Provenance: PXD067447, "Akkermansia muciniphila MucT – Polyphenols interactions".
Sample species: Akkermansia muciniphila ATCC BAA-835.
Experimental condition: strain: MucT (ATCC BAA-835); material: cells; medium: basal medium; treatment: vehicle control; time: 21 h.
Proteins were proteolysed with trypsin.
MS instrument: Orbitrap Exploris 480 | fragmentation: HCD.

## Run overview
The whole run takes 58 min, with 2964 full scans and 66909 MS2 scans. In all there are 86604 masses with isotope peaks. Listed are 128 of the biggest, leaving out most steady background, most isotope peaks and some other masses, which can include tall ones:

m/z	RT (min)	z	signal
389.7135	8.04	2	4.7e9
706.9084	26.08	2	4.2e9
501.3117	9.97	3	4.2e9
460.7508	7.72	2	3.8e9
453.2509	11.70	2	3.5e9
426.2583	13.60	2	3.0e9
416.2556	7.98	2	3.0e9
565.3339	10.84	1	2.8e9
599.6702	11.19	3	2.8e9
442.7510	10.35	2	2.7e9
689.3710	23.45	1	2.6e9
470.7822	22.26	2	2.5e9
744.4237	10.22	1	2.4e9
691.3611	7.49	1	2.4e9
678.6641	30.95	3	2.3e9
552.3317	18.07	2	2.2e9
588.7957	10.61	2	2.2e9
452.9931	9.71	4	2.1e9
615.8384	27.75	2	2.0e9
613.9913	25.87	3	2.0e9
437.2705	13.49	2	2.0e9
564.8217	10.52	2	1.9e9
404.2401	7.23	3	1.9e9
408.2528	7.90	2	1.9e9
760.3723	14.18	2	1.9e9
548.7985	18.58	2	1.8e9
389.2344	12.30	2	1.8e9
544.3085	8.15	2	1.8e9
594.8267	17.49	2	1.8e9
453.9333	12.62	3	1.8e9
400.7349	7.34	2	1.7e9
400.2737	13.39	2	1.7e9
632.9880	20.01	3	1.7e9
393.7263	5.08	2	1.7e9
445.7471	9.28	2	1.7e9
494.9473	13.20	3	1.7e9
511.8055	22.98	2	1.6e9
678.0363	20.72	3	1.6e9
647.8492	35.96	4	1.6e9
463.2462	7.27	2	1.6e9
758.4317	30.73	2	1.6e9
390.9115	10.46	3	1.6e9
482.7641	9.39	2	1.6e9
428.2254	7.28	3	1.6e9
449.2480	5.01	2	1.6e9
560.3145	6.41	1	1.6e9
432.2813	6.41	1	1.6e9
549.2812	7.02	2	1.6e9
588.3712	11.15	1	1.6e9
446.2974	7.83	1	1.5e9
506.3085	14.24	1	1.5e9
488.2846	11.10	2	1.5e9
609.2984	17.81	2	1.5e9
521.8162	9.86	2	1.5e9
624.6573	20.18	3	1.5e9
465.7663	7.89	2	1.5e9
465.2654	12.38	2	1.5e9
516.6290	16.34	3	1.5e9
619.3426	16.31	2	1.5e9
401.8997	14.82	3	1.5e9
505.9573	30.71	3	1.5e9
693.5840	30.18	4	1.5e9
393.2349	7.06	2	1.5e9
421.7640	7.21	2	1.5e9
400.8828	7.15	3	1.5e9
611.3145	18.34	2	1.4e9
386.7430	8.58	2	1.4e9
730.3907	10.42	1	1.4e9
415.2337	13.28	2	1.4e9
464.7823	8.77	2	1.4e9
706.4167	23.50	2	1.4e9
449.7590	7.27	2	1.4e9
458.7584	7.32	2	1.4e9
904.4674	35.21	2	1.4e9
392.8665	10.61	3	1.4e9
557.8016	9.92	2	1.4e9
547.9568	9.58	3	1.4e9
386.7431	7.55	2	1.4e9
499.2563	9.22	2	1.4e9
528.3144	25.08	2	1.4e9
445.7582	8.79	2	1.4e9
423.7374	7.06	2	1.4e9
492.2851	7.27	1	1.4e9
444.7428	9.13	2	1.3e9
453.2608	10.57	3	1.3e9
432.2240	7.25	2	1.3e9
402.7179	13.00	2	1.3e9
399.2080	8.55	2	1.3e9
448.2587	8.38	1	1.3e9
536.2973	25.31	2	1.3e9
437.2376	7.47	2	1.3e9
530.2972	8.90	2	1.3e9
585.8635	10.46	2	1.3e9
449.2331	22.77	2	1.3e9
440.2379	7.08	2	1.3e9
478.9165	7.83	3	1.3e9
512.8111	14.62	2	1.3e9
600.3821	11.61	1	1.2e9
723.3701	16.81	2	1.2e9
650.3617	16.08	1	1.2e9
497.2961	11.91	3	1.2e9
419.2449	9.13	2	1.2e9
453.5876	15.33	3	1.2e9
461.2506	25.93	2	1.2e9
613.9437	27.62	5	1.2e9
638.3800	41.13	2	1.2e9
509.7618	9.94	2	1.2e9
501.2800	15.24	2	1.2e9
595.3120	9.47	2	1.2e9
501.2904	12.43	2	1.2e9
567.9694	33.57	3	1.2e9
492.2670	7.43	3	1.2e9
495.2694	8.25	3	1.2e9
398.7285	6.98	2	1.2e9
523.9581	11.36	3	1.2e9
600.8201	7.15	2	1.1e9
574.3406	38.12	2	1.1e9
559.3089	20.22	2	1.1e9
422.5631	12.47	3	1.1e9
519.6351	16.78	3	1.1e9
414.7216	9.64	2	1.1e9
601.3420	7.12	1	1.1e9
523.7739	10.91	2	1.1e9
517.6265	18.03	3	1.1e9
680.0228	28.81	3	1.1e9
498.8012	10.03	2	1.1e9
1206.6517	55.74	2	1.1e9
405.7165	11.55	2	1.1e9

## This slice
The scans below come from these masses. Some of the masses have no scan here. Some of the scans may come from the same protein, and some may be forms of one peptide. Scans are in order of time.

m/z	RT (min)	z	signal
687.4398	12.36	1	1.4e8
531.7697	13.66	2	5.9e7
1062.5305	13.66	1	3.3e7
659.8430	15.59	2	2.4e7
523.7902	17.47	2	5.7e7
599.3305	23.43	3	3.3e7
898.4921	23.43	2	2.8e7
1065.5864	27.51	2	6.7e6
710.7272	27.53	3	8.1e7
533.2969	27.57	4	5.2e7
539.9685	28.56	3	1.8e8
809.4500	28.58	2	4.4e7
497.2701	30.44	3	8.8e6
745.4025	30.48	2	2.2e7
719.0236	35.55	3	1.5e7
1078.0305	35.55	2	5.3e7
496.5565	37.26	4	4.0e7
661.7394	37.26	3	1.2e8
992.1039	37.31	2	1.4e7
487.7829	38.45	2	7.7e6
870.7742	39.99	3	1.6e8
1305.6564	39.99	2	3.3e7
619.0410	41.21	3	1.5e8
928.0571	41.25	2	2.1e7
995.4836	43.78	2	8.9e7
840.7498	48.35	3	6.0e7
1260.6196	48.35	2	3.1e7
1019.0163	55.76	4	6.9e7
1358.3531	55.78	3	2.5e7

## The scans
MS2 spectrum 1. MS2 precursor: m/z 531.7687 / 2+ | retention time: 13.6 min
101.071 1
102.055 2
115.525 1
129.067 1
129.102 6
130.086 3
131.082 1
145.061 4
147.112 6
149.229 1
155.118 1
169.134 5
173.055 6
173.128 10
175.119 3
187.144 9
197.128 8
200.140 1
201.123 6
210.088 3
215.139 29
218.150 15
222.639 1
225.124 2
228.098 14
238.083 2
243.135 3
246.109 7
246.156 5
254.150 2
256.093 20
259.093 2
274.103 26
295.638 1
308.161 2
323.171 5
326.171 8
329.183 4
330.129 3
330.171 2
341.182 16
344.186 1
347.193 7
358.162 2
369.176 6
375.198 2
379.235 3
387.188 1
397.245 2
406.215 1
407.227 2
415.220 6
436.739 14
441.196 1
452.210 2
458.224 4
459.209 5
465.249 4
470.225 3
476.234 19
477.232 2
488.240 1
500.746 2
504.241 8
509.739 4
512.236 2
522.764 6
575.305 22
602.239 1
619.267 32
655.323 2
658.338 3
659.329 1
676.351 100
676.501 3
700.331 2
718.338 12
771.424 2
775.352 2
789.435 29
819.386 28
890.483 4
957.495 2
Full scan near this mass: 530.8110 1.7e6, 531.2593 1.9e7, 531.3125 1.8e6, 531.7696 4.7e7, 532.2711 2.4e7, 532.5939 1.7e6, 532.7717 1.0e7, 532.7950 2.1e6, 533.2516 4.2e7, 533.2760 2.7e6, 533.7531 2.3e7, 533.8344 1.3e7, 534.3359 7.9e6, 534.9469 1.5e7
Candidate sequences: {"DGTITVEEAK": "99%"}
Protein: Chaperonin GroEL (groEL, B2UKV8)
Annotated peaks: {"imm. E": 102.055, "y1-H2O": 129.102, "y1-NH3": 130.086, "a2": 145.061, "y1": 147.112, "b2": 173.055, "internal-TI-CO": 187.144, "internal-TI-H2O": 197.128, "y2-H2O": 200.140, "y2-NH3": 201.123, "internal-TI": 215.139, "y2": 218.150, "a3": 246.109, "b3-H2O": 256.093, "internal-EE": 259.093, "b3": 274.103, "y3-H2O": 329.183, "internal-EEA": 330.129, "y3": 347.193, "internal-VEE": 358.162, "b4-H2O": 369.176, "b4": 387.188, "y8-H2O++": 436.739, "y4-H2O": 458.224, "y4-NH3": 459.209, "y9-H2O++": 465.249, "b5-H2O": 470.225, "y4": 476.234, "b5": 488.240, "parent-H2O++": 522.764, "y5": 575.305, "y6-H2O": 658.338, "y6-NH3": 659.329, "y6": 676.351, "y7-H2O": 771.424, "y7": 789.435, "y8": 890.483}
Further peaks fit a co-eluting peptide: EITVDEEAR, 2+, precursor 531.26. Ions: y1 175.119, b2 243.135, y2 246.156, y3 375.198, y4 504.241, y5 619.267, y6 718.338, y7 819.386

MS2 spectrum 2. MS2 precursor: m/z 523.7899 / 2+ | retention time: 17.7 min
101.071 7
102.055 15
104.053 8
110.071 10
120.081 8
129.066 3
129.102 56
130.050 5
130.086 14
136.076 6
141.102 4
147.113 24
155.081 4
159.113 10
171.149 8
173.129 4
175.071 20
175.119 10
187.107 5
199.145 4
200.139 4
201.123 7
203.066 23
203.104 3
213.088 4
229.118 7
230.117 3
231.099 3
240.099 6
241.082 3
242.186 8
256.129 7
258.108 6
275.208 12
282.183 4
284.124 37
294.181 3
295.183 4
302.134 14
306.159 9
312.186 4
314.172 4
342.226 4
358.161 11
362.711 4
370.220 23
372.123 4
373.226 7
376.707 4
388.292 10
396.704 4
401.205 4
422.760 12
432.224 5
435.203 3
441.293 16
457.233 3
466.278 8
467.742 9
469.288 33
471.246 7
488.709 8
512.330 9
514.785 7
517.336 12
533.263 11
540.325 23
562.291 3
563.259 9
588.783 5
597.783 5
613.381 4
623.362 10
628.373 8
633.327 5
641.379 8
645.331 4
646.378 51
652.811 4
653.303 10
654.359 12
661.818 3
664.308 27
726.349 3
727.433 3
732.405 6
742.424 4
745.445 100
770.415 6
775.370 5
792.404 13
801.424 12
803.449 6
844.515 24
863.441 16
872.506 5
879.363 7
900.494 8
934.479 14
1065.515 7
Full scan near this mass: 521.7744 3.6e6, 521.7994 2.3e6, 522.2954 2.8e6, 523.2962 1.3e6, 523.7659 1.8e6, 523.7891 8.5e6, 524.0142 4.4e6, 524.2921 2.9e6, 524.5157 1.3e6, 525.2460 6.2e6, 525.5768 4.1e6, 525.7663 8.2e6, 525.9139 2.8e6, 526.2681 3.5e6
Candidate sequences: {"DSVVEELKK": "99%"}
Protein: Chaperonin GroEL (groEL, B2UKV8)
Annotated peaks: {"imm. E": 102.055, "y1-H2O": 129.102, "y1-NH3": 130.086, "y1": 147.113, "a2": 175.071, "b2": 203.066, "y2": 275.208, "b3-H2O": 284.124, "b3": 302.134, "internal-VEE": 358.161, "y6++": 373.226, "y3": 388.292, "b4": 401.205, "y7++": 422.760, "internal-VVEE": 457.233, "y8++": 466.278, "internal-VEEL": 471.246, "parent-H2O++": 514.785, "y4": 517.336, "y5-H2O": 628.373, "y5": 646.378, "y6-H2O": 727.433, "y6": 745.445, "y7": 844.515}

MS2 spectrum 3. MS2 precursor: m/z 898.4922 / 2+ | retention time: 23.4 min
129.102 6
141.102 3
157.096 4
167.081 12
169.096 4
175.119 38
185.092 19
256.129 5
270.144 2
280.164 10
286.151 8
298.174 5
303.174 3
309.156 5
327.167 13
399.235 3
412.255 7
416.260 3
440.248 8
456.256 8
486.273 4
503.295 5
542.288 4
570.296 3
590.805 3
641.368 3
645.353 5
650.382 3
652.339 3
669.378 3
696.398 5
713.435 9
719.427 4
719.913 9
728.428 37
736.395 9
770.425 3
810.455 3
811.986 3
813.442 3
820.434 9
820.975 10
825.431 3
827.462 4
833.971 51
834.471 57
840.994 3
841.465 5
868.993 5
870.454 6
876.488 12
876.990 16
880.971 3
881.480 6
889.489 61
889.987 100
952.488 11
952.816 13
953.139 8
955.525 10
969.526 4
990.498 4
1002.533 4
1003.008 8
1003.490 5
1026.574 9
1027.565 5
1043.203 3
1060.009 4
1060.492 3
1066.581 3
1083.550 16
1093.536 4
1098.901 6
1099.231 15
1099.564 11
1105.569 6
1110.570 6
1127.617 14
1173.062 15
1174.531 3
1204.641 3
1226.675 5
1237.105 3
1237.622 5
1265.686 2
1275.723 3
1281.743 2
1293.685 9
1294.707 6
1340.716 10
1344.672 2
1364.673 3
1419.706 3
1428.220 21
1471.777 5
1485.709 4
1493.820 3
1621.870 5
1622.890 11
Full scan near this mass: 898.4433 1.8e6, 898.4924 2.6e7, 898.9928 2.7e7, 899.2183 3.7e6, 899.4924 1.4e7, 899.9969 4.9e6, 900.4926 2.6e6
Candidate sequences: {"EGLRNVTAGANPISLQR": "99%"}
Protein: Chaperonin GroEL (groEL, B2UKV8)
Annotated peaks: {"y1": 175.119, "internal-PIS-H2O": 280.164, "y2-NH3": 286.151, "internal-PIS": 298.174, "y2": 303.174, "y3-NH3": 399.235, "y3": 416.260, "b4": 456.256, "y4-NH3": 486.273, "y4": 503.295, "b11++": 542.288, "b5": 570.296, "b12++": 590.805, "b6-NH3": 652.339, "b6": 669.378, "y6-NH3": 696.398, "y6": 713.435, "b7": 770.425, "y7-NH3": 810.455, "y7": 827.462, "y16++": 833.971, "y16++ 13C": 834.471, "b8": 841.465, "y8-NH3": 881.480, "parent-H2O++": 889.489, "parent-NH3++": 889.987, "b10-NH3": 952.488, "y9": 955.525, "b10": 969.526, "y10": 1026.574, "b11": 1083.550, "y11-NH3": 1110.570, "y11": 1127.617, "y12": 1226.675, "b13": 1293.685, "y13": 1340.716, "b15": 1493.820, "b16": 1621.870}

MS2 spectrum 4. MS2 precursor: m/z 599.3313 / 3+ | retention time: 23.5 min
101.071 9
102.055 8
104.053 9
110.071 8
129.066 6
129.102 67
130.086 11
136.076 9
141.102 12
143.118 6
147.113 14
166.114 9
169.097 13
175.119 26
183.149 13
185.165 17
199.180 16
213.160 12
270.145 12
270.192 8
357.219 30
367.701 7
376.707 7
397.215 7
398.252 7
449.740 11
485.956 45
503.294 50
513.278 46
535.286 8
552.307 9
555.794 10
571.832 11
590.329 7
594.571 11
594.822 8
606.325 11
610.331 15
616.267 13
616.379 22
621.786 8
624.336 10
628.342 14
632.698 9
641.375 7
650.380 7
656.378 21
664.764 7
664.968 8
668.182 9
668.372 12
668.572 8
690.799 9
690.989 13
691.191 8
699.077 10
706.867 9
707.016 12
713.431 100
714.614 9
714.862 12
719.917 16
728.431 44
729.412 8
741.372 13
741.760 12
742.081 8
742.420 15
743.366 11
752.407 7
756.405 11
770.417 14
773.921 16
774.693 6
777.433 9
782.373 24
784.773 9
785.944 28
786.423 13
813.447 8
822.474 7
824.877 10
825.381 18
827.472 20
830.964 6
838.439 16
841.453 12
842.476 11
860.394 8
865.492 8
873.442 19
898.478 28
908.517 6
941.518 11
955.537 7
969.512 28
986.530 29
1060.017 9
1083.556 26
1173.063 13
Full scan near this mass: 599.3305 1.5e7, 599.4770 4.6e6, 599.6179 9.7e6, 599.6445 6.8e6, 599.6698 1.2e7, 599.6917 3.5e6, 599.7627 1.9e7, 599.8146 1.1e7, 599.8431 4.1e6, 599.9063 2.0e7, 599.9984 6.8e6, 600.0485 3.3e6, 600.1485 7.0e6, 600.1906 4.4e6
Same neutral mass as scan 3, at another charge and at about the same time. Shared peaks include that scan's b8, b10, b11, y1, y4, y6, y7 and y9.
Candidate sequences: {"EGLRNVTAGANPISLQR": "99%"}
Protein: Chaperonin GroEL (groEL, B2UKV8)
Annotated peaks: {"imm. Q": 101.071, "a1": 102.055, "y1": 175.119, "y6++": 357.219, "b7-H2O++": 376.707, "y3-H2O": 398.252, "b9++": 449.740, "y4": 503.294, "y11-NH3++": 555.794, "y5": 616.379, "y6": 713.431, "a7": 742.420, "b7-H2O": 752.407, "b7": 770.417, "y7": 827.472, "b8": 841.453, "b9": 898.478, "a10": 941.518, "y9": 955.537, "b10": 969.512, "b11": 1083.556}

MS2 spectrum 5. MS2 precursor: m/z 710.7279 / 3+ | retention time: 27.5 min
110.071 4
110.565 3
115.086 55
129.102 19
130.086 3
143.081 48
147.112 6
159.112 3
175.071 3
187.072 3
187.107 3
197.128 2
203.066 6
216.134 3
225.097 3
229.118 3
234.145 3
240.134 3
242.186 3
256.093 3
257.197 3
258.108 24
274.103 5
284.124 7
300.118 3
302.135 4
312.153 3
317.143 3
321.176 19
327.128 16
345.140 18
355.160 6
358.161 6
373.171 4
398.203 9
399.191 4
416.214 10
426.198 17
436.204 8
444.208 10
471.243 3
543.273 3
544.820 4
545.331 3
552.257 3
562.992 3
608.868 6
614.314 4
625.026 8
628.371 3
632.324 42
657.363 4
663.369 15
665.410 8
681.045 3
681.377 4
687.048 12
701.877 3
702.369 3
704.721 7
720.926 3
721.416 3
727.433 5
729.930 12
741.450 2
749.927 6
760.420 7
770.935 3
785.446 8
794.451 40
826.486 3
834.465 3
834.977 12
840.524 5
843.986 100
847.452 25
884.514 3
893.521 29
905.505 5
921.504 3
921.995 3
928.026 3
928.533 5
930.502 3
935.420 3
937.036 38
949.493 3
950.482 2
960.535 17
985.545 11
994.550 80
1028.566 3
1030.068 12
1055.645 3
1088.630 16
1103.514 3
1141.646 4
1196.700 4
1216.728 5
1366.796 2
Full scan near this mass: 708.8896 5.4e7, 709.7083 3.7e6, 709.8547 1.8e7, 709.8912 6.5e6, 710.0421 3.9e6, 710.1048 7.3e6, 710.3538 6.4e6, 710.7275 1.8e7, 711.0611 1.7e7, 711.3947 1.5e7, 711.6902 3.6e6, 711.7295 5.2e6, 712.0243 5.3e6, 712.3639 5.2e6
Candidate sequences: {"AADSVVEELKKISKPVDSSK": "99%"}
Protein: Chaperonin GroEL (groEL, B2UKV8)
Annotated peaks: {"a2": 115.086, "y1-H2O": 129.102, "y1-NH3": 130.086, "b2": 143.081, "y1": 147.112, "internal-SV-CO": 159.112, "internal-SS": 175.071, "internal-AD": 187.072, "internal-SV": 187.107, "internal-PV": 197.128, "internal-DS": 203.066, "y2-H2O": 216.134, "internal-VE": 229.118, "y2": 234.145, "internal-LK": 242.186, "internal-ADS-H2O": 256.093, "internal-KK": 257.197, "b3": 258.108, "internal-ADS": 274.103, "internal-DSV-H2O": 284.124, "internal-DSV": 302.135, "internal-PVD": 312.153, "a4": 317.143, "y3": 321.176, "b4-H2O": 327.128, "b4": 345.140, "internal-VEE": 358.161, "internal-ADSV": 373.171, "a5": 416.214, "b5-H2O": 426.198, "y4": 436.204, "b5": 444.208, "internal-VEEL": 471.243, "b6": 543.273, "y10++": 544.820, "y11++": 608.868, "y6-H2O": 614.314, "y17+++": 625.026, "y6": 632.324, "y18+++": 663.369, "y12++": 665.410, "y19+++": 687.048, "parent-H2O+++": 704.721, "y13-H2O++": 720.926, "y13-NH3++": 721.416, "y13++": 729.930, "b14++": 749.927, "y7": 760.420, "y14-H2O++": 785.446, "y14++": 794.451, "y15-H2O++": 834.977, "y15++": 843.986, "y8": 847.452, "y16-H2O++": 884.514, "y16++": 893.521, "b17++": 905.505, "y17-H2O++": 928.026, "y17-H2O++ 13C": 928.533, "y17++": 937.036, "y9": 960.535, "y18-H2O++": 985.545, "y18++": 994.550, "y19++": 1030.068, "y10": 1088.630, "y11": 1216.728}

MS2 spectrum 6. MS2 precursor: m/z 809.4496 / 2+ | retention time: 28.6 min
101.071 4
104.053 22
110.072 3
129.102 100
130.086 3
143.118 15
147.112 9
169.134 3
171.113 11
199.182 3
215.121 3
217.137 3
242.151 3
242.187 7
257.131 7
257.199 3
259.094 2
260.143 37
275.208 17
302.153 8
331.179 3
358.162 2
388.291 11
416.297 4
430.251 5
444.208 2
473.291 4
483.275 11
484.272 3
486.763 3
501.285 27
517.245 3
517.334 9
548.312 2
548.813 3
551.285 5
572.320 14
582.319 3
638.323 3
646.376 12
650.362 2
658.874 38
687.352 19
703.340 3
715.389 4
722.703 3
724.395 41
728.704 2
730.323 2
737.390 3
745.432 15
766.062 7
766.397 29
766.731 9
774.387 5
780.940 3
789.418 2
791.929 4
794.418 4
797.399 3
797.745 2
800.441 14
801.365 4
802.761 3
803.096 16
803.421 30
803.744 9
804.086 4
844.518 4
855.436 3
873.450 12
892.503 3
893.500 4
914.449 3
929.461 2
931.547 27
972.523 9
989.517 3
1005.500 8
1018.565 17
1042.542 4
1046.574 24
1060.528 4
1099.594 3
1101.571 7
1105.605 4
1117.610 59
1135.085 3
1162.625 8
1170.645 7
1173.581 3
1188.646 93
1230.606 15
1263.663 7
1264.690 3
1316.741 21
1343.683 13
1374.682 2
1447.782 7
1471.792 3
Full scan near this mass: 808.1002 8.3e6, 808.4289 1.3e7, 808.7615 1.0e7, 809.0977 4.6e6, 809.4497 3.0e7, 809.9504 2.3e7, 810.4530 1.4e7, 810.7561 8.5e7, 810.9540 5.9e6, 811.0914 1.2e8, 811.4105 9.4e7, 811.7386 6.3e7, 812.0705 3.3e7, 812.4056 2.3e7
Against scan 2, this peptide measures about 571.32 Da heavier. The peaks in common include that scan's y1, y2, y3, y4, y5 and y7. Shifted by that mass, divided by the ion's charge: scan 2's b2 to 774.387 (b8 here), b3 to 873.450 (b9 here), b4 to 972.523 (b10 here), y6 to 1316.741 (y12 here), y6++ to 658.874 (y12++ here).
Candidate sequences: {"GIMKAADSVVEELKK": "99%"}
Protein: Chaperonin GroEL (groEL, B2UKV8)
Annotated peaks: {"imm. M": 104.053, "y1-H2O": 129.102, "y1-NH3": 130.086, "a2": 143.118, "y1": 147.112, "b2": 171.113, "internal-LK": 242.187, "y2-H2O": 257.199, "internal-EE": 259.094, "internal-MK": 260.143, "y2": 275.208, "b3": 302.153, "internal-MKA": 331.179, "internal-VEE": 358.162, "y3": 388.291, "b4": 430.251, "a5": 473.291, "b5-H2O": 483.275, "b10++": 486.763, "b5": 501.285, "y4": 517.334, "b11++": 551.285, "b6": 572.320, "y5": 646.376, "y12-NH3++": 650.362, "y12++": 658.874, "b7": 687.352, "y13-H2O++": 715.389, "y13++": 724.395, "b8": 774.387, "y14++": 780.940, "parent-H2O++": 800.441, "y7": 844.518, "b9-H2O": 855.436, "b9": 873.450, "y8": 931.547, "b10": 972.523, "y9": 1046.574, "y10-H2O": 1099.594, "b11": 1101.571, "y10": 1117.610, "y11-H2O": 1170.645, "y11": 1188.646, "b12": 1230.606, "y12": 1316.741, "b13": 1343.683, "y13": 1447.782, "b14": 1471.792}

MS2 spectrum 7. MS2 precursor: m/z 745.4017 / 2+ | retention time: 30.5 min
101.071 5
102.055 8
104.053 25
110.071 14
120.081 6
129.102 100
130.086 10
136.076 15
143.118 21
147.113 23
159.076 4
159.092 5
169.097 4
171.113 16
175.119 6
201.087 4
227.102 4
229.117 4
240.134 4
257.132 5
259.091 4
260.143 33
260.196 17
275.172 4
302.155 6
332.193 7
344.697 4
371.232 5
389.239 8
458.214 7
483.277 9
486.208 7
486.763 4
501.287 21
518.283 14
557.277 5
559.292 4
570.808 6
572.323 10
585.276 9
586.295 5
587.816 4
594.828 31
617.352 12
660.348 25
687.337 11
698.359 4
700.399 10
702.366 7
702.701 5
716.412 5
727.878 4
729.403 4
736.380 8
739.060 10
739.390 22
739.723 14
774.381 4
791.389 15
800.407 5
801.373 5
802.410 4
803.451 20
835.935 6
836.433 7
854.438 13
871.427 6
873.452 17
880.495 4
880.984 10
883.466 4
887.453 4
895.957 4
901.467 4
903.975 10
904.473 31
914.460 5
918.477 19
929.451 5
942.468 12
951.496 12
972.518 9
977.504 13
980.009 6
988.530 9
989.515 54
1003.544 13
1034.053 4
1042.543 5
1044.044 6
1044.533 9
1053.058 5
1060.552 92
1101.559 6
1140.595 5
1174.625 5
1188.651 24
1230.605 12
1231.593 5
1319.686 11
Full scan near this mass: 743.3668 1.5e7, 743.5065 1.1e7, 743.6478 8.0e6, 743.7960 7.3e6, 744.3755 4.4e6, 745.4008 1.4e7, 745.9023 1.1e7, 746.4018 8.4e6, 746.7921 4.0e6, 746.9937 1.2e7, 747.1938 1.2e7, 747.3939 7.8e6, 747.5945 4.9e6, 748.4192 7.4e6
Compared with scan 6, this peptide measures about 128.10 Da lighter. Recurring here: scan 6's b6, b8, b9, b10, b10++, b11, b12 and y1. Moved by the same mass: that scan's y3 to 260.196 (y2 here), y4 to 389.239 (y3 here), y5 to 518.283 (y4 here), y7 to 716.412 (y6 here), y8 to 803.451 (y7 here).
Candidate sequences: {"GIMKAADSVVEELK": "99%"}
Protein: Chaperonin GroEL (groEL, B2UKV8)
Annotated peaks: {"imm. E": 102.055, "imm. M": 104.053, "y1-H2O": 129.102, "y1-NH3": 130.086, "a2": 143.118, "y1": 147.113, "b2": 171.113, "internal-VE": 229.117, "internal-EE": 259.091, "internal-MK": 260.143, "y2": 260.196, "b3": 302.155, "y3-H2O": 371.232, "y3": 389.239, "b5-H2O": 483.277, "b10++": 486.763, "b5": 501.287, "y4": 518.283, "b6": 572.323, "y11++": 594.828, "y5": 617.352, "y12++": 660.348, "y6": 716.412, "b8": 774.381, "y7": 803.451, "b9": 873.452, "y8": 918.477, "b10": 972.518, "y9": 989.515, "y10-H2O": 1042.543, "y10": 1060.552, "b11": 1101.559, "y11": 1188.651, "b12": 1230.605, "y12": 1319.686}

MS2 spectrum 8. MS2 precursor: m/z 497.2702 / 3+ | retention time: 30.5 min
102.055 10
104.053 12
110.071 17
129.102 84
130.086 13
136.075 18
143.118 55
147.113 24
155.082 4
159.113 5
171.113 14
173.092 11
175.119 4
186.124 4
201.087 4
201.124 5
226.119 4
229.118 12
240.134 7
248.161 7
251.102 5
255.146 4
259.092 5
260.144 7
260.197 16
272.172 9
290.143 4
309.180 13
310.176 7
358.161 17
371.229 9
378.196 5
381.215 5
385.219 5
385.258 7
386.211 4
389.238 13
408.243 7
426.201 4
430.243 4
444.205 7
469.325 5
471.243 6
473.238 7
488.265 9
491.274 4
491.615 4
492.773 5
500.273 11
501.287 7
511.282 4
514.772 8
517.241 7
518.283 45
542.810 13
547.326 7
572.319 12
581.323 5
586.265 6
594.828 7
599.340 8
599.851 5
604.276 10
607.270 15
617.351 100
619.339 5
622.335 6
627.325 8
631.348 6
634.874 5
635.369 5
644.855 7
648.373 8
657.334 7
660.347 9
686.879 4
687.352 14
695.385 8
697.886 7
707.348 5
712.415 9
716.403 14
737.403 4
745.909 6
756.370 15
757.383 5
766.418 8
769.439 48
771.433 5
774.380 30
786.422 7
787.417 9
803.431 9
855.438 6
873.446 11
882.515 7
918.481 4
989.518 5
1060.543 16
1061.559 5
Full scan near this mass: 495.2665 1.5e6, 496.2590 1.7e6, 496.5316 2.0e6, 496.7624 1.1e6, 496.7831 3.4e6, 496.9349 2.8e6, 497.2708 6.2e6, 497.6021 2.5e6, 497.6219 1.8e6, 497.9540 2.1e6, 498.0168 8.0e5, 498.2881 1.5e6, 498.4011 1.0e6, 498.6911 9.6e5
The same neutral mass as scan 7, in a different charge state and at about the same time. The peaks in common include scan 7's y3, y4, y5, y8, y9, y10, y11++ and y12++.
Candidate sequences: {"GIMKAADSVVEELK": "99%"}
Protein: Chaperonin GroEL (groEL, B2UKV8)
Annotated peaks: {"imm. E": 102.055, "imm. M": 104.053, "y1-H2O": 129.102, "y1-NH3": 130.086, "a2": 143.118, "y1": 147.113, "b2": 171.113, "internal-VE-CO": 201.124, "internal-VE": 229.118, "internal-EE": 259.092, "internal-MK": 260.144, "y2": 260.197, "y5++": 309.180, "internal-VEE": 358.161, "y3-H2O": 371.229, "y3": 389.238, "b4": 430.243, "internal-VEEL": 471.243, "parent-H2O+++": 491.274, "y4-H2O": 500.273, "b5": 501.287, "y4": 518.283, "b6": 572.319, "y11++": 594.828, "y5-H2O": 599.340, "y5": 617.351, "y12++": 660.347, "b7": 687.352, "b8-H2O": 756.370, "b8": 774.380, "y7-NH3": 786.422, "b9-H2O": 855.438, "b9": 873.446, "y8": 918.481, "y9": 989.518, "y10": 1060.543}

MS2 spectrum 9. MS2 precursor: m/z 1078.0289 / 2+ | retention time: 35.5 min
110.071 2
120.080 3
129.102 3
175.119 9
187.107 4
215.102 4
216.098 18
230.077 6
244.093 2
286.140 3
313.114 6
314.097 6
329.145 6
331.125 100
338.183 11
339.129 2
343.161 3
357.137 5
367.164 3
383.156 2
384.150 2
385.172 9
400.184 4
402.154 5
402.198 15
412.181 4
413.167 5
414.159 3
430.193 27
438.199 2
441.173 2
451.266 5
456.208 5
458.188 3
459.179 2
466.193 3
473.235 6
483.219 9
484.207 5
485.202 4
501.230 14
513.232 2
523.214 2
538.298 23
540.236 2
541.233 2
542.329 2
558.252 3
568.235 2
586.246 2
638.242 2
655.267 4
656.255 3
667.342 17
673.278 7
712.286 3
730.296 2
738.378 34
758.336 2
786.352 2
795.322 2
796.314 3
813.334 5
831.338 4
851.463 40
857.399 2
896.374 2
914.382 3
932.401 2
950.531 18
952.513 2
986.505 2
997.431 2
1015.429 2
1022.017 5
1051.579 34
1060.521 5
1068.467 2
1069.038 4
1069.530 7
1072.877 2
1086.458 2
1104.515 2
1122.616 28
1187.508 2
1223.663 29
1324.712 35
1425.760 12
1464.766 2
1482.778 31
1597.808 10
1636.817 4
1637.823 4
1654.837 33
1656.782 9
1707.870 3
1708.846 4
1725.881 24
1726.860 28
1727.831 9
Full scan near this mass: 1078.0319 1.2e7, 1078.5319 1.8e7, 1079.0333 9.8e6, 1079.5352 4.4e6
Candidate sequences: {"TNDVAGDGTTTATVLAESIYR": "99%"}
Protein: Chaperonin GroEL (groEL, B2UKV8)
Annotated peaks: {"y1": 175.119, "internal-DV-CO": 187.107, "internal-DV": 215.102, "b2": 216.098, "internal-ND": 230.077, "internal-AGD": 244.093, "internal-DVA": 286.140, "b3-H2O": 313.114, "b3-NH3": 314.097, "internal-NDV": 329.145, "b3": 331.125, "y2": 338.183, "internal-DVAG": 343.161, "internal-NDVA": 400.184, "a4": 402.198, "b4-H2O": 412.181, "b4-NH3": 413.167, "b4": 430.193, "y3": 451.266, "a5": 473.235, "b5-H2O": 483.219, "b5-NH3": 484.207, "b5": 501.230, "y4": 538.298, "b6-H2O": 540.236, "b6": 558.252, "b7-H2O": 655.267, "b7-NH3": 656.255, "y5": 667.342, "b7": 673.278, "b8-H2O": 712.286, "b8": 730.296, "y6": 738.378, "b9-H2O": 813.334, "y7": 851.463, "b10-H2O": 914.382, "b10": 932.401, "y8": 950.531, "b11-H2O": 1015.429, "y9": 1051.579, "y10": 1122.616, "b13-H2O": 1187.508, "y11": 1223.663, "y12": 1324.712, "y13": 1425.760, "y14-H2O": 1464.766, "y14": 1482.778, "y15": 1597.808, "y16-H2O": 1636.817, "y16-H2O 13C": 1637.823, "y16": 1654.837, "y17-H2O": 1707.870, "y17-NH3": 1708.846, "y17": 1725.881}

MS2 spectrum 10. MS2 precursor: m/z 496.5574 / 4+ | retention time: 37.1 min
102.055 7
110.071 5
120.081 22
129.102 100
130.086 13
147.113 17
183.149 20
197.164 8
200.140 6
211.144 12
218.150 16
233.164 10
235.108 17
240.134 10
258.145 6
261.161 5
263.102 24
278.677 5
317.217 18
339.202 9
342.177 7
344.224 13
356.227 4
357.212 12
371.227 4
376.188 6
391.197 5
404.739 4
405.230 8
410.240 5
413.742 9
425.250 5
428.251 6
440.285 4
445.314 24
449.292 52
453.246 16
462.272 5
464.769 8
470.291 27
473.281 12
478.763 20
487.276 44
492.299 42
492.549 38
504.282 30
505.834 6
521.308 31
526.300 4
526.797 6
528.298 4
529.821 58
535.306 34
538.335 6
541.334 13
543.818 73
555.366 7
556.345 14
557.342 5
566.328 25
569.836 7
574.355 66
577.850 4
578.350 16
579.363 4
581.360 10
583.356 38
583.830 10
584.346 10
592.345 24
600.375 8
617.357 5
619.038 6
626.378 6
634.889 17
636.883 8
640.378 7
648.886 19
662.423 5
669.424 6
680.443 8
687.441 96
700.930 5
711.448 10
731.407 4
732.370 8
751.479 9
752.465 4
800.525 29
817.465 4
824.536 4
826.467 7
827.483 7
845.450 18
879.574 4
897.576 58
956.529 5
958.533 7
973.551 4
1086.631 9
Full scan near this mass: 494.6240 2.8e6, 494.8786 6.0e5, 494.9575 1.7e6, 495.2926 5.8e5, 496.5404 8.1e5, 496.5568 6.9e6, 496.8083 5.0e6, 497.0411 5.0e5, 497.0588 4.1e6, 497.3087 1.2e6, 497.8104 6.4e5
Candidate sequences: {"KINNLKDFLPLLEKVAK": "99%"}
Protein: Chaperonin GroEL (groEL, B2UKV8)
Annotated peaks: {"imm. E": 102.055, "imm. F": 120.081, "y1-H2O": 129.102, "y1-NH3": 130.086, "y1": 147.113, "internal-LP-CO": 183.149, "y2-H2O": 200.140, "internal-LP": 211.144, "y2": 218.150, "internal-FL-CO": 233.164, "internal-DF-CO": 235.108, "internal-EK-H2O": 240.134, "internal-EK": 258.145, "internal-FL": 261.161, "internal-DF": 263.102, "y5-H2O++": 278.677, "y3": 317.217, "b3-NH3": 339.202, "internal-INN": 342.177, "y6++": 344.224, "b3": 356.227, "internal-LKD": 357.212, "internal-LEK": 371.227, "internal-DFL": 376.188, "internal-KDF": 391.197, "b7-H2O++": 404.739, "b7-NH3++": 405.230, "b7++": 413.742, "internal-EKVA": 428.251, "y8-H2O++": 440.285, "y4": 445.314, "y8++": 449.292, "b4-NH3": 453.246, "b8-NH3++": 478.763, "b8++": 487.276, "parent-NH3++++": 492.299, "parent-NH3++++ 13C": 492.549, "internal-LKDF": 504.282, "y9++": 505.834, "b9-NH3++": 535.306, "b9++": 543.818, "b5-NH3": 566.328, "y5": 574.355, "y10++": 579.363, "b5": 583.356, "b10-NH3++": 583.830, "b10++": 592.345, "y16+++": 619.038, "y11++": 636.883, "b11-NH3++": 640.378, "b11++": 648.886, "y6-H2O": 669.424, "y6": 687.441, "y12++": 700.930, "b6": 711.448, "y7": 800.525, "y8-H2O": 879.574, "y8": 897.576, "b8": 973.551, "b9": 1086.631}

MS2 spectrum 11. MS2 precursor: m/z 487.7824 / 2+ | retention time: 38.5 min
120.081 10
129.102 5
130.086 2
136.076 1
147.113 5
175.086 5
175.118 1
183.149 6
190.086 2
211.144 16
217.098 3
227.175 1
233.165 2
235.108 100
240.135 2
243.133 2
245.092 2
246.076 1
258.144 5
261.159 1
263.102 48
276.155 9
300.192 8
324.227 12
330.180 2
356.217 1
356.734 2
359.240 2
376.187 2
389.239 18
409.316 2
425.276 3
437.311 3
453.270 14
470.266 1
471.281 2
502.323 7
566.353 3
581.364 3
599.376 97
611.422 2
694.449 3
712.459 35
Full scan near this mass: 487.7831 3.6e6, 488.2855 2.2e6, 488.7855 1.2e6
Candidate sequences: {"DFLPLLEK": "99%"}
Protein: Chaperonin GroEL (groEL, B2UKV8)
Annotated peaks: {"imm. F": 120.081, "y1-H2O": 129.102, "y1-NH3": 130.086, "y1": 147.113, "internal-LP-CO": 183.149, "internal-LP": 211.144, "internal-LL": 227.175, "internal-FL-CO": 233.165, "a2": 235.108, "internal-LE": 243.133, "b2-H2O": 245.092, "y2-H2O": 258.144, "internal-FL": 261.159, "b2": 263.102, "y2": 276.155, "y5++": 300.192, "internal-LPL": 324.227, "internal-LLE": 356.217, "y6++": 356.734, "b3": 376.187, "y3": 389.239, "internal-LPLL": 437.311, "internal-PLLE": 453.270, "y4": 502.323, "y5-H2O": 581.364, "y5": 599.376, "y6-H2O": 694.449, "y6": 712.459}

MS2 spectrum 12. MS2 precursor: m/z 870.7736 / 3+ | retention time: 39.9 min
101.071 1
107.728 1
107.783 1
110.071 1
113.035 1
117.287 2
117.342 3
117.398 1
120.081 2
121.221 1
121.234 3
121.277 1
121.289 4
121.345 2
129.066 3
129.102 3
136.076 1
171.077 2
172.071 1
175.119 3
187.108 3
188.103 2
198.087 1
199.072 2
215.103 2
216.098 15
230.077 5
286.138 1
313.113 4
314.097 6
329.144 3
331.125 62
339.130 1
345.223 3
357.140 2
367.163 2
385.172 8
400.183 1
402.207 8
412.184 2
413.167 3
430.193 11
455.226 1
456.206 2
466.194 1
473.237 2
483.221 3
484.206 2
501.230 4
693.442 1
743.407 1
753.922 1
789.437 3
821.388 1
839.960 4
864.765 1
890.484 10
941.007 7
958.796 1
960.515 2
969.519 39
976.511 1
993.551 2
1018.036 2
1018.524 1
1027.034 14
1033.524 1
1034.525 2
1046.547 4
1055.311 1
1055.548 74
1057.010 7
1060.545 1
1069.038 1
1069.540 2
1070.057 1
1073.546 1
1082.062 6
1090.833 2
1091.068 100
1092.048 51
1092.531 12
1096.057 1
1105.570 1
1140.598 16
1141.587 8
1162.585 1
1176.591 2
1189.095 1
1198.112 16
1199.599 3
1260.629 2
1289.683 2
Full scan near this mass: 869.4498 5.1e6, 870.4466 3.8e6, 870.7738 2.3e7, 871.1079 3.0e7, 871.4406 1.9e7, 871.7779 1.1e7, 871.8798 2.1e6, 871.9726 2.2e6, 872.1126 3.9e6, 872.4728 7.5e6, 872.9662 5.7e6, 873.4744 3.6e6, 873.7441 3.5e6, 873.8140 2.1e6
Relative to scan 9, the neutral mass is about 455.26 Da heavier. Recurring here: scan 9's b2, b3, b4, b5 and y1. Shifted by that mass: that scan's y4 to 993.551 (y8 here).
Candidate sequences: {"TNDVAGDGTTTATVLAESIYREGLR": "99%"}
Protein: Chaperonin GroEL (groEL, B2UKV8)
Annotated peaks: {"internal-AG-CO": 101.071, "internal-AG": 129.066, "imm. Y": 136.076, "y1": 175.119, "internal-DV-CO": 187.108, "a2": 188.103, "b2-H2O": 198.087, "b2-NH3": 199.072, "internal-DV": 215.103, "b2": 216.098, "internal-ND": 230.077, "internal-DVA": 286.138, "b3-H2O": 313.113, "b3-NH3": 314.097, "internal-NDV": 329.144, "b3": 331.125, "y3": 345.223, "internal-NDVA": 400.183, "b4-H2O": 412.184, "b4-NH3": 413.167, "b4": 430.193, "a5": 473.237, "b5-H2O": 483.221, "b5-NH3": 484.206, "b5": 501.230, "y13++": 753.922, "y14++": 789.437, "y15++": 839.960, "parent-H2O+++": 864.765, "y16++": 890.484, "y17++": 941.007, "y18-H2O++": 960.515, "y18++": 969.519, "y8": 993.551, "y19-H2O++": 1018.036, "y19-NH3++": 1018.524, "y19++": 1027.034, "y20-H2O++": 1046.547, "y20++": 1055.548, "y21-H2O++": 1082.062, "y21++": 1091.068, "y9-NH3": 1105.570, "y22++": 1140.598, "y10-NH3": 1176.591, "y23-H2O++": 1189.095, "y23++": 1198.112, "y11-NH3": 1289.683}

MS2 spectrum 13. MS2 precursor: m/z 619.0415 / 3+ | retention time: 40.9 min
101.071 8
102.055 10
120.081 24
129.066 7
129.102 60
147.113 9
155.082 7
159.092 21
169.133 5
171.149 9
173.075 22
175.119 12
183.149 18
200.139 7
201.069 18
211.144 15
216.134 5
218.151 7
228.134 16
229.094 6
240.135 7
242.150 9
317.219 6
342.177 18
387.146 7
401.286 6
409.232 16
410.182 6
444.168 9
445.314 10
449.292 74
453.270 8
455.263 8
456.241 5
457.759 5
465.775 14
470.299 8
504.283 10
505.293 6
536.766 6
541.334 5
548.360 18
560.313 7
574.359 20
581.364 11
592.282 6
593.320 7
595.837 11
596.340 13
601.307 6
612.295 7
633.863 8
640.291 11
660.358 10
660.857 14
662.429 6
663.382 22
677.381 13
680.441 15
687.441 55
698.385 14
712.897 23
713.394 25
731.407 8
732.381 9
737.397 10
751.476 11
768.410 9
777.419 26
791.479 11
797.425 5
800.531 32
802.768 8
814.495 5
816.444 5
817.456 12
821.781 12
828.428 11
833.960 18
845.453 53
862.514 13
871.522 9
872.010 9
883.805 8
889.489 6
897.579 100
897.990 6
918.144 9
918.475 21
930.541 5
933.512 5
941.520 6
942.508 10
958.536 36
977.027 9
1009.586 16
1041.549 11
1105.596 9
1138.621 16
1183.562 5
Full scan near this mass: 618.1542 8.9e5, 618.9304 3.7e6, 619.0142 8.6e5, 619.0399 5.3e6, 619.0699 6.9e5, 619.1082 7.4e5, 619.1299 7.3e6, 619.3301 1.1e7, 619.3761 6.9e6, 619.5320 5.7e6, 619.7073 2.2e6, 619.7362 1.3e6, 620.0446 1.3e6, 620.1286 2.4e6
Relative to scan 10, the neutral mass is about 128.10 Da lighter. The peaks in common include that scan's y2, y3, y4, y5, y6, y7, y8 and y8++. Moved by the same mass: scan 10's b3 to 228.134 (b2 here), b5 to 455.263 (b4 here), b8 to 845.453 (b7 here), b9 to 958.536 (b8 here).
Candidate sequences: {"INNLKDFLPLLEKVAK": "99%"}
Protein: Chaperonin GroEL (groEL, B2UKV8)
Annotated peaks: {"imm. E": 102.055, "imm. F": 120.081, "y1-H2O": 129.102, "y1": 147.113, "a2": 200.139, "y2": 218.151, "b2": 228.134, "y3": 317.219, "b3": 342.177, "y4": 445.314, "y8++": 449.292, "internal-PLLE": 453.270, "b4": 455.263, "internal-LEKV": 470.299, "internal-LKDF": 504.283, "y5": 574.359, "internal-PLLEK": 581.364, "y6": 687.441, "b6": 698.385, "y7": 800.531, "y14++": 814.495, "a7": 817.456, "b7-NH3": 828.428, "b7": 845.453, "y15-H2O++": 862.514, "y15++": 871.522, "y8": 897.579, "a8": 930.541, "b8-NH3": 941.520, "b8": 958.536}

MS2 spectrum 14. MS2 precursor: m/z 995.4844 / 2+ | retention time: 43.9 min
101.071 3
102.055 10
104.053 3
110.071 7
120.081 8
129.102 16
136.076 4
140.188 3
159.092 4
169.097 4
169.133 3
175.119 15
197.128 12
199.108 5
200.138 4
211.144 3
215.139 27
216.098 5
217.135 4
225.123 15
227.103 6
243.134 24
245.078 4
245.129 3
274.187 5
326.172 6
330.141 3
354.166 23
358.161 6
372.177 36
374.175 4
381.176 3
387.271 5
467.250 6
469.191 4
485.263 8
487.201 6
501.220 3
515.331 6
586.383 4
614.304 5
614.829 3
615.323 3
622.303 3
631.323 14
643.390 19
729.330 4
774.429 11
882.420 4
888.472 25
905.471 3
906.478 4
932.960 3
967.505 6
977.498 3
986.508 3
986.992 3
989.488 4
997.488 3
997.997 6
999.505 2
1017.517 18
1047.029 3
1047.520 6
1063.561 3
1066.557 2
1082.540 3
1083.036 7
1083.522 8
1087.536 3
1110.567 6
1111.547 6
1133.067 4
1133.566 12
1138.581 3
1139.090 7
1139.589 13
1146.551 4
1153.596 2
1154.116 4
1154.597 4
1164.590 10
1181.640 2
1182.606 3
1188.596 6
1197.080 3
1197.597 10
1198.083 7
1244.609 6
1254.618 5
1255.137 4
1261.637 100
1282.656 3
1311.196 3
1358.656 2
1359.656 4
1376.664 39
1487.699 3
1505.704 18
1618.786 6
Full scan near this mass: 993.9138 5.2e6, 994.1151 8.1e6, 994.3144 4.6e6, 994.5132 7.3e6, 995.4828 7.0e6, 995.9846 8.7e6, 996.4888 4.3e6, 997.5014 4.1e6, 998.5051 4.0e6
Candidate sequences: {"EIELEDPFENMGAQLVR": "99%"}
Protein: Chaperonin GroEL (groEL, B2UKV8)
Annotated peaks: {"imm. Q": 101.071, "a1": 102.055, "imm. M": 104.053, "imm. F": 120.081, "y1": 175.119, "a2": 215.139, "internal-PF-CO": 217.135, "b2-H2O": 225.123, "b2": 243.134, "internal-ED": 245.078, "internal-PF": 245.129, "y2": 274.187, "b3-H2O": 354.166, "internal-LED": 358.161, "b3": 372.177, "y3": 387.271, "b4-H2O": 467.250, "b4": 485.263, "internal-ELED": 487.201, "y4": 515.331, "b5": 614.304, "y11++": 631.323, "y6": 643.390, "b6": 729.330, "y7": 774.429, "y8": 888.472, "y9-H2O": 999.505, "y9": 1017.517, "y10": 1164.590, "y11-NH3": 1244.609, "y11": 1261.637, "y12-H2O": 1358.656, "y12-H2O 13C": 1359.656, "y12": 1376.664, "y13-H2O": 1487.699, "y13": 1505.704, "y14": 1618.786}

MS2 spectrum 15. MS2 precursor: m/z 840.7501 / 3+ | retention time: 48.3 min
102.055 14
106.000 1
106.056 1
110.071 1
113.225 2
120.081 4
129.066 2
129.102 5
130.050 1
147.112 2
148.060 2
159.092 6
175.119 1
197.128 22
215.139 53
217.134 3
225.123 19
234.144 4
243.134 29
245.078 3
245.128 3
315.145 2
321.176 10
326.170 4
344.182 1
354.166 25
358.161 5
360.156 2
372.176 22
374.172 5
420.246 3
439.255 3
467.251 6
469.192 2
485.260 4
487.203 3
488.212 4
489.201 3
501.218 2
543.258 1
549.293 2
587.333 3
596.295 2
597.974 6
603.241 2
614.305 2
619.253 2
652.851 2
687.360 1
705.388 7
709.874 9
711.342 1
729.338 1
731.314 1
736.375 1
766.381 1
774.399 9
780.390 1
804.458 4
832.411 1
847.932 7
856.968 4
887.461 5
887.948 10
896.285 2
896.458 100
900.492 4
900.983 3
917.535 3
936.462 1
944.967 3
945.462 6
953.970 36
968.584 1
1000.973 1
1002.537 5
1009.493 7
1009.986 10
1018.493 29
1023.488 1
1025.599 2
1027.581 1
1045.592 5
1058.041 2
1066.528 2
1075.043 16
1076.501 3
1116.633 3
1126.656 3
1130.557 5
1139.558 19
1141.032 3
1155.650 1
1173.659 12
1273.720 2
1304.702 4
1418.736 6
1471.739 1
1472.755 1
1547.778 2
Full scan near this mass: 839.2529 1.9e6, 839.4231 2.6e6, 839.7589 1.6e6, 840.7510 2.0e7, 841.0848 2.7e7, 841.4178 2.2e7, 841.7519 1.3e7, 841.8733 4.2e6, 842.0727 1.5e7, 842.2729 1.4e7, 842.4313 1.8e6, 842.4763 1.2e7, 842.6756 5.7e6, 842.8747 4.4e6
Against scan 14, the neutral mass is about 530.27 Da heavier. The peaks in common include that scan's b2, b3, b4, b5 and b6. Shifted by that mass: that scan's y1 to 705.388 (y6 here), y2 to 804.458 (y7 here), y3 to 917.535 (y8 here), y4 to 1045.592 (y9 here), y6 to 1173.659 (y11 here).
Candidate sequences: {"EIELEDPFENMGAQLVREVSSK": "99%"}
Protein: Chaperonin GroEL (groEL, B2UKV8)
Annotated peaks: {"a1": 102.055, "imm. F": 120.081, "internal-GA": 129.066, "y1-H2O": 129.102, "y1": 147.112, "a2": 215.139, "internal-PF-CO": 217.134, "b2-H2O": 225.123, "y2": 234.144, "b2": 243.134, "internal-ED": 245.078, "internal-PF": 245.128, "y3": 321.176, "a3": 344.182, "b3-H2O": 354.166, "internal-LED": 358.161, "internal-DPF": 360.156, "b3": 372.176, "internal-PFE": 374.172, "y4": 420.246, "b4-H2O": 467.251, "b4": 485.260, "internal-ELED": 487.203, "internal-PFEN": 488.212, "internal-EDPF": 489.201, "y5": 549.293, "y11++": 587.333, "b5-H2O": 596.295, "b5": 614.305, "internal-PFENM": 619.253, "y12++": 652.851, "y6": 705.388, "y13++": 709.874, "b6": 729.338, "y14++": 774.399, "y7": 804.458, "y15++": 847.932, "y16-H2O++": 887.461, "y16-NH3++": 887.948, "y16++": 896.458, "y8": 917.535, "y17-H2O++": 944.967, "y17-NH3++": 945.462, "y17++": 953.970, "y18-H2O++": 1009.493, "y18-NH3++": 1009.986, "y18++": 1018.493, "y9-H2O": 1027.581, "y9": 1045.592, "y19-NH3++": 1066.528, "y19++": 1075.043, "y10": 1116.633, "y20-H2O++": 1130.557, "y20++": 1139.558, "y11-H2O": 1155.650, "y11": 1173.659, "y12": 1304.702, "y13": 1418.736, "y14": 1547.778}

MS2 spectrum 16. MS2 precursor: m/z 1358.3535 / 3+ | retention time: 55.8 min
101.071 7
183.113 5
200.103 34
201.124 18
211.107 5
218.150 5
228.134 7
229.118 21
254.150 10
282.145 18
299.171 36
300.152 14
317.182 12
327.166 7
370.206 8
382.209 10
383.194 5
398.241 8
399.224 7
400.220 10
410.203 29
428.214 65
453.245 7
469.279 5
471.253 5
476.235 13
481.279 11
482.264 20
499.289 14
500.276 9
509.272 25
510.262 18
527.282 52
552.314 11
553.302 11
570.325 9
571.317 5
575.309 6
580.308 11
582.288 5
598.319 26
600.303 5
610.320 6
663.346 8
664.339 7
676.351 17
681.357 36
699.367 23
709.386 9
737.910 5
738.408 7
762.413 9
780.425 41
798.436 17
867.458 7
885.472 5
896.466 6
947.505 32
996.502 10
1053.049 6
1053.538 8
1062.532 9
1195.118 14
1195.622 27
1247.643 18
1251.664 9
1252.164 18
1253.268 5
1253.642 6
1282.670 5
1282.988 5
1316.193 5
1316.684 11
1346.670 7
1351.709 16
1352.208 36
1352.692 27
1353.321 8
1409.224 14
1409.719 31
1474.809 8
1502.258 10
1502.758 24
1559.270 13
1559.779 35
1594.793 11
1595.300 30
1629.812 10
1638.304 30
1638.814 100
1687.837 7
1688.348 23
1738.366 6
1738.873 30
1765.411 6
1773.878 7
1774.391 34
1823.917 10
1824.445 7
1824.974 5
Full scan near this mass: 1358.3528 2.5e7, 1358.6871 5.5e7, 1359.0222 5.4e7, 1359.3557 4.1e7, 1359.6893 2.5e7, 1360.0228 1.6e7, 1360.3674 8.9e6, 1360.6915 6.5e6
Compared with scan 1, this peptide measures about 3010.52 Da heavier. The peaks in common include that scan's y2, y4, y5 and y6.
Candidate sequences: {"EVAQVATVSANWDAEIGNIIAEAMDKVGKDGTITVEEAK": "99%"}
Protein: Chaperonin GroEL (groEL, B2UKV8)
Annotated peaks: {"imm. Q": 101.071, "internal-AQ": 200.103, "a2": 201.124, "b2-H2O": 211.107, "y2": 218.150, "internal-QV": 228.134, "b2": 229.118, "b3-H2O": 282.145, "internal-VAQ": 299.171, "b3": 300.152, "internal-AQVA": 370.206, "internal-VAQV": 398.241, "a4": 400.220, "b4-H2O": 410.203, "b4": 428.214, "y4": 476.235, "a5": 499.289, "b5-H2O": 509.272, "b5-NH3": 510.262, "b5": 527.282, "a6": 570.325, "y5": 575.309, "b6-H2O": 580.308, "b6": 598.319, "y6": 676.351, "b7-H2O": 681.357, "b7": 699.367, "y14++": 737.910, "y14++ 13C": 738.408, "b8-H2O": 780.425, "b8": 798.436, "b9-H2O": 867.458, "b9": 885.472, "y17++": 896.466, "y9": 947.505, "y19++": 996.502, "y20++": 1053.049, "y10": 1062.532, "y23++": 1195.118, "y23++ 13C": 1195.622, "y12": 1247.643, "y24++": 1251.664, "y24++ 13C": 1252.164, "y25++": 1316.193, "y25++ 13C": 1316.684, "y26++": 1351.709, "y26++ 13C": 1352.208, "y27++": 1409.224, "y27++ 13C": 1409.719, "y14": 1474.809, "y28++": 1502.258, "y28++ 13C": 1502.758, "y29++": 1559.270, "y29++ 13C": 1559.779, "y30++": 1594.793, "y30++ 13C": 1595.300, "y31-NH3++": 1629.812, "y31++": 1638.304, "y31++ 13C": 1638.814, "y32++": 1687.837, "y32++ 13C": 1688.348, "y33++": 1738.366, "y34++": 1773.878}

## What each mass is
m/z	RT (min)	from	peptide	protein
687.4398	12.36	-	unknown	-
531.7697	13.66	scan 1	DGTITVEEAK	groEL
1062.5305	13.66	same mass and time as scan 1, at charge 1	DGTITVEEAK	groEL
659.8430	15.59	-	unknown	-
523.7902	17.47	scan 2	DSVVEELKK	groEL
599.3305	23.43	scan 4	EGLRNVTAGANPISLQR	groEL
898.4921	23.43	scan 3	EGLRNVTAGANPISLQR	groEL
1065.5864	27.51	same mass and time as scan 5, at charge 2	AADSVVEELKKISKPVDSSK	groEL
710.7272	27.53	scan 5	AADSVVEELKKISKPVDSSK	groEL
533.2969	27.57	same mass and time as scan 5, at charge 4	AADSVVEELKKISKPVDSSK	groEL
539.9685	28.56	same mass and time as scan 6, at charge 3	GIMKAADSVVEELKK	groEL
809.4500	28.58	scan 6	GIMKAADSVVEELKK	groEL
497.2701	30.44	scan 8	GIMKAADSVVEELK	groEL
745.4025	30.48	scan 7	GIMKAADSVVEELK	groEL
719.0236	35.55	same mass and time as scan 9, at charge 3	TNDVAGDGTTTATVLAESIYR	groEL
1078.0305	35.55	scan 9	TNDVAGDGTTTATVLAESIYR	groEL
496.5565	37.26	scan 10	KINNLKDFLPLLEKVAK	groEL
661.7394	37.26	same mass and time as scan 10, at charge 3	KINNLKDFLPLLEKVAK	groEL
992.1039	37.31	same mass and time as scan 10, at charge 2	KINNLKDFLPLLEKVAK	groEL
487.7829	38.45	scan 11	DFLPLLEK	groEL
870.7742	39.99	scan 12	TNDVAGDGTTTATVLAESIYREGLR	groEL
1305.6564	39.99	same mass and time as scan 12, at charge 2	TNDVAGDGTTTATVLAESIYREGLR	groEL
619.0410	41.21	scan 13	INNLKDFLPLLEKVAK	groEL
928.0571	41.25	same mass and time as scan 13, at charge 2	INNLKDFLPLLEKVAK	groEL
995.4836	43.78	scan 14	EIELEDPFENMGAQLVR	groEL
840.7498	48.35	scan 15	EIELEDPFENMGAQLVREVSSK	groEL
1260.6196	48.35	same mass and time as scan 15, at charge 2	EIELEDPFENMGAQLVREVSSK	groEL
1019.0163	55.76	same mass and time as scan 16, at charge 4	EVAQVATVSANWDAEIGNIIAEAMDKVGKDGTITVEEAK	groEL
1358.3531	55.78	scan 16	EVAQVATVSANWDAEIGNIIAEAMDKVGKDGTITVEEAK	groEL

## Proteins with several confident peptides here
- Scans 1, 2, 3, 4, 5, 6, 7, 8, 9, 10, 11, 12, 13, 14, 15 and 16: 14 peptides of Chaperonin GroEL (groEL, B2UKV8). These scans cover residues 58-180 and 225-241 of its 550 residues.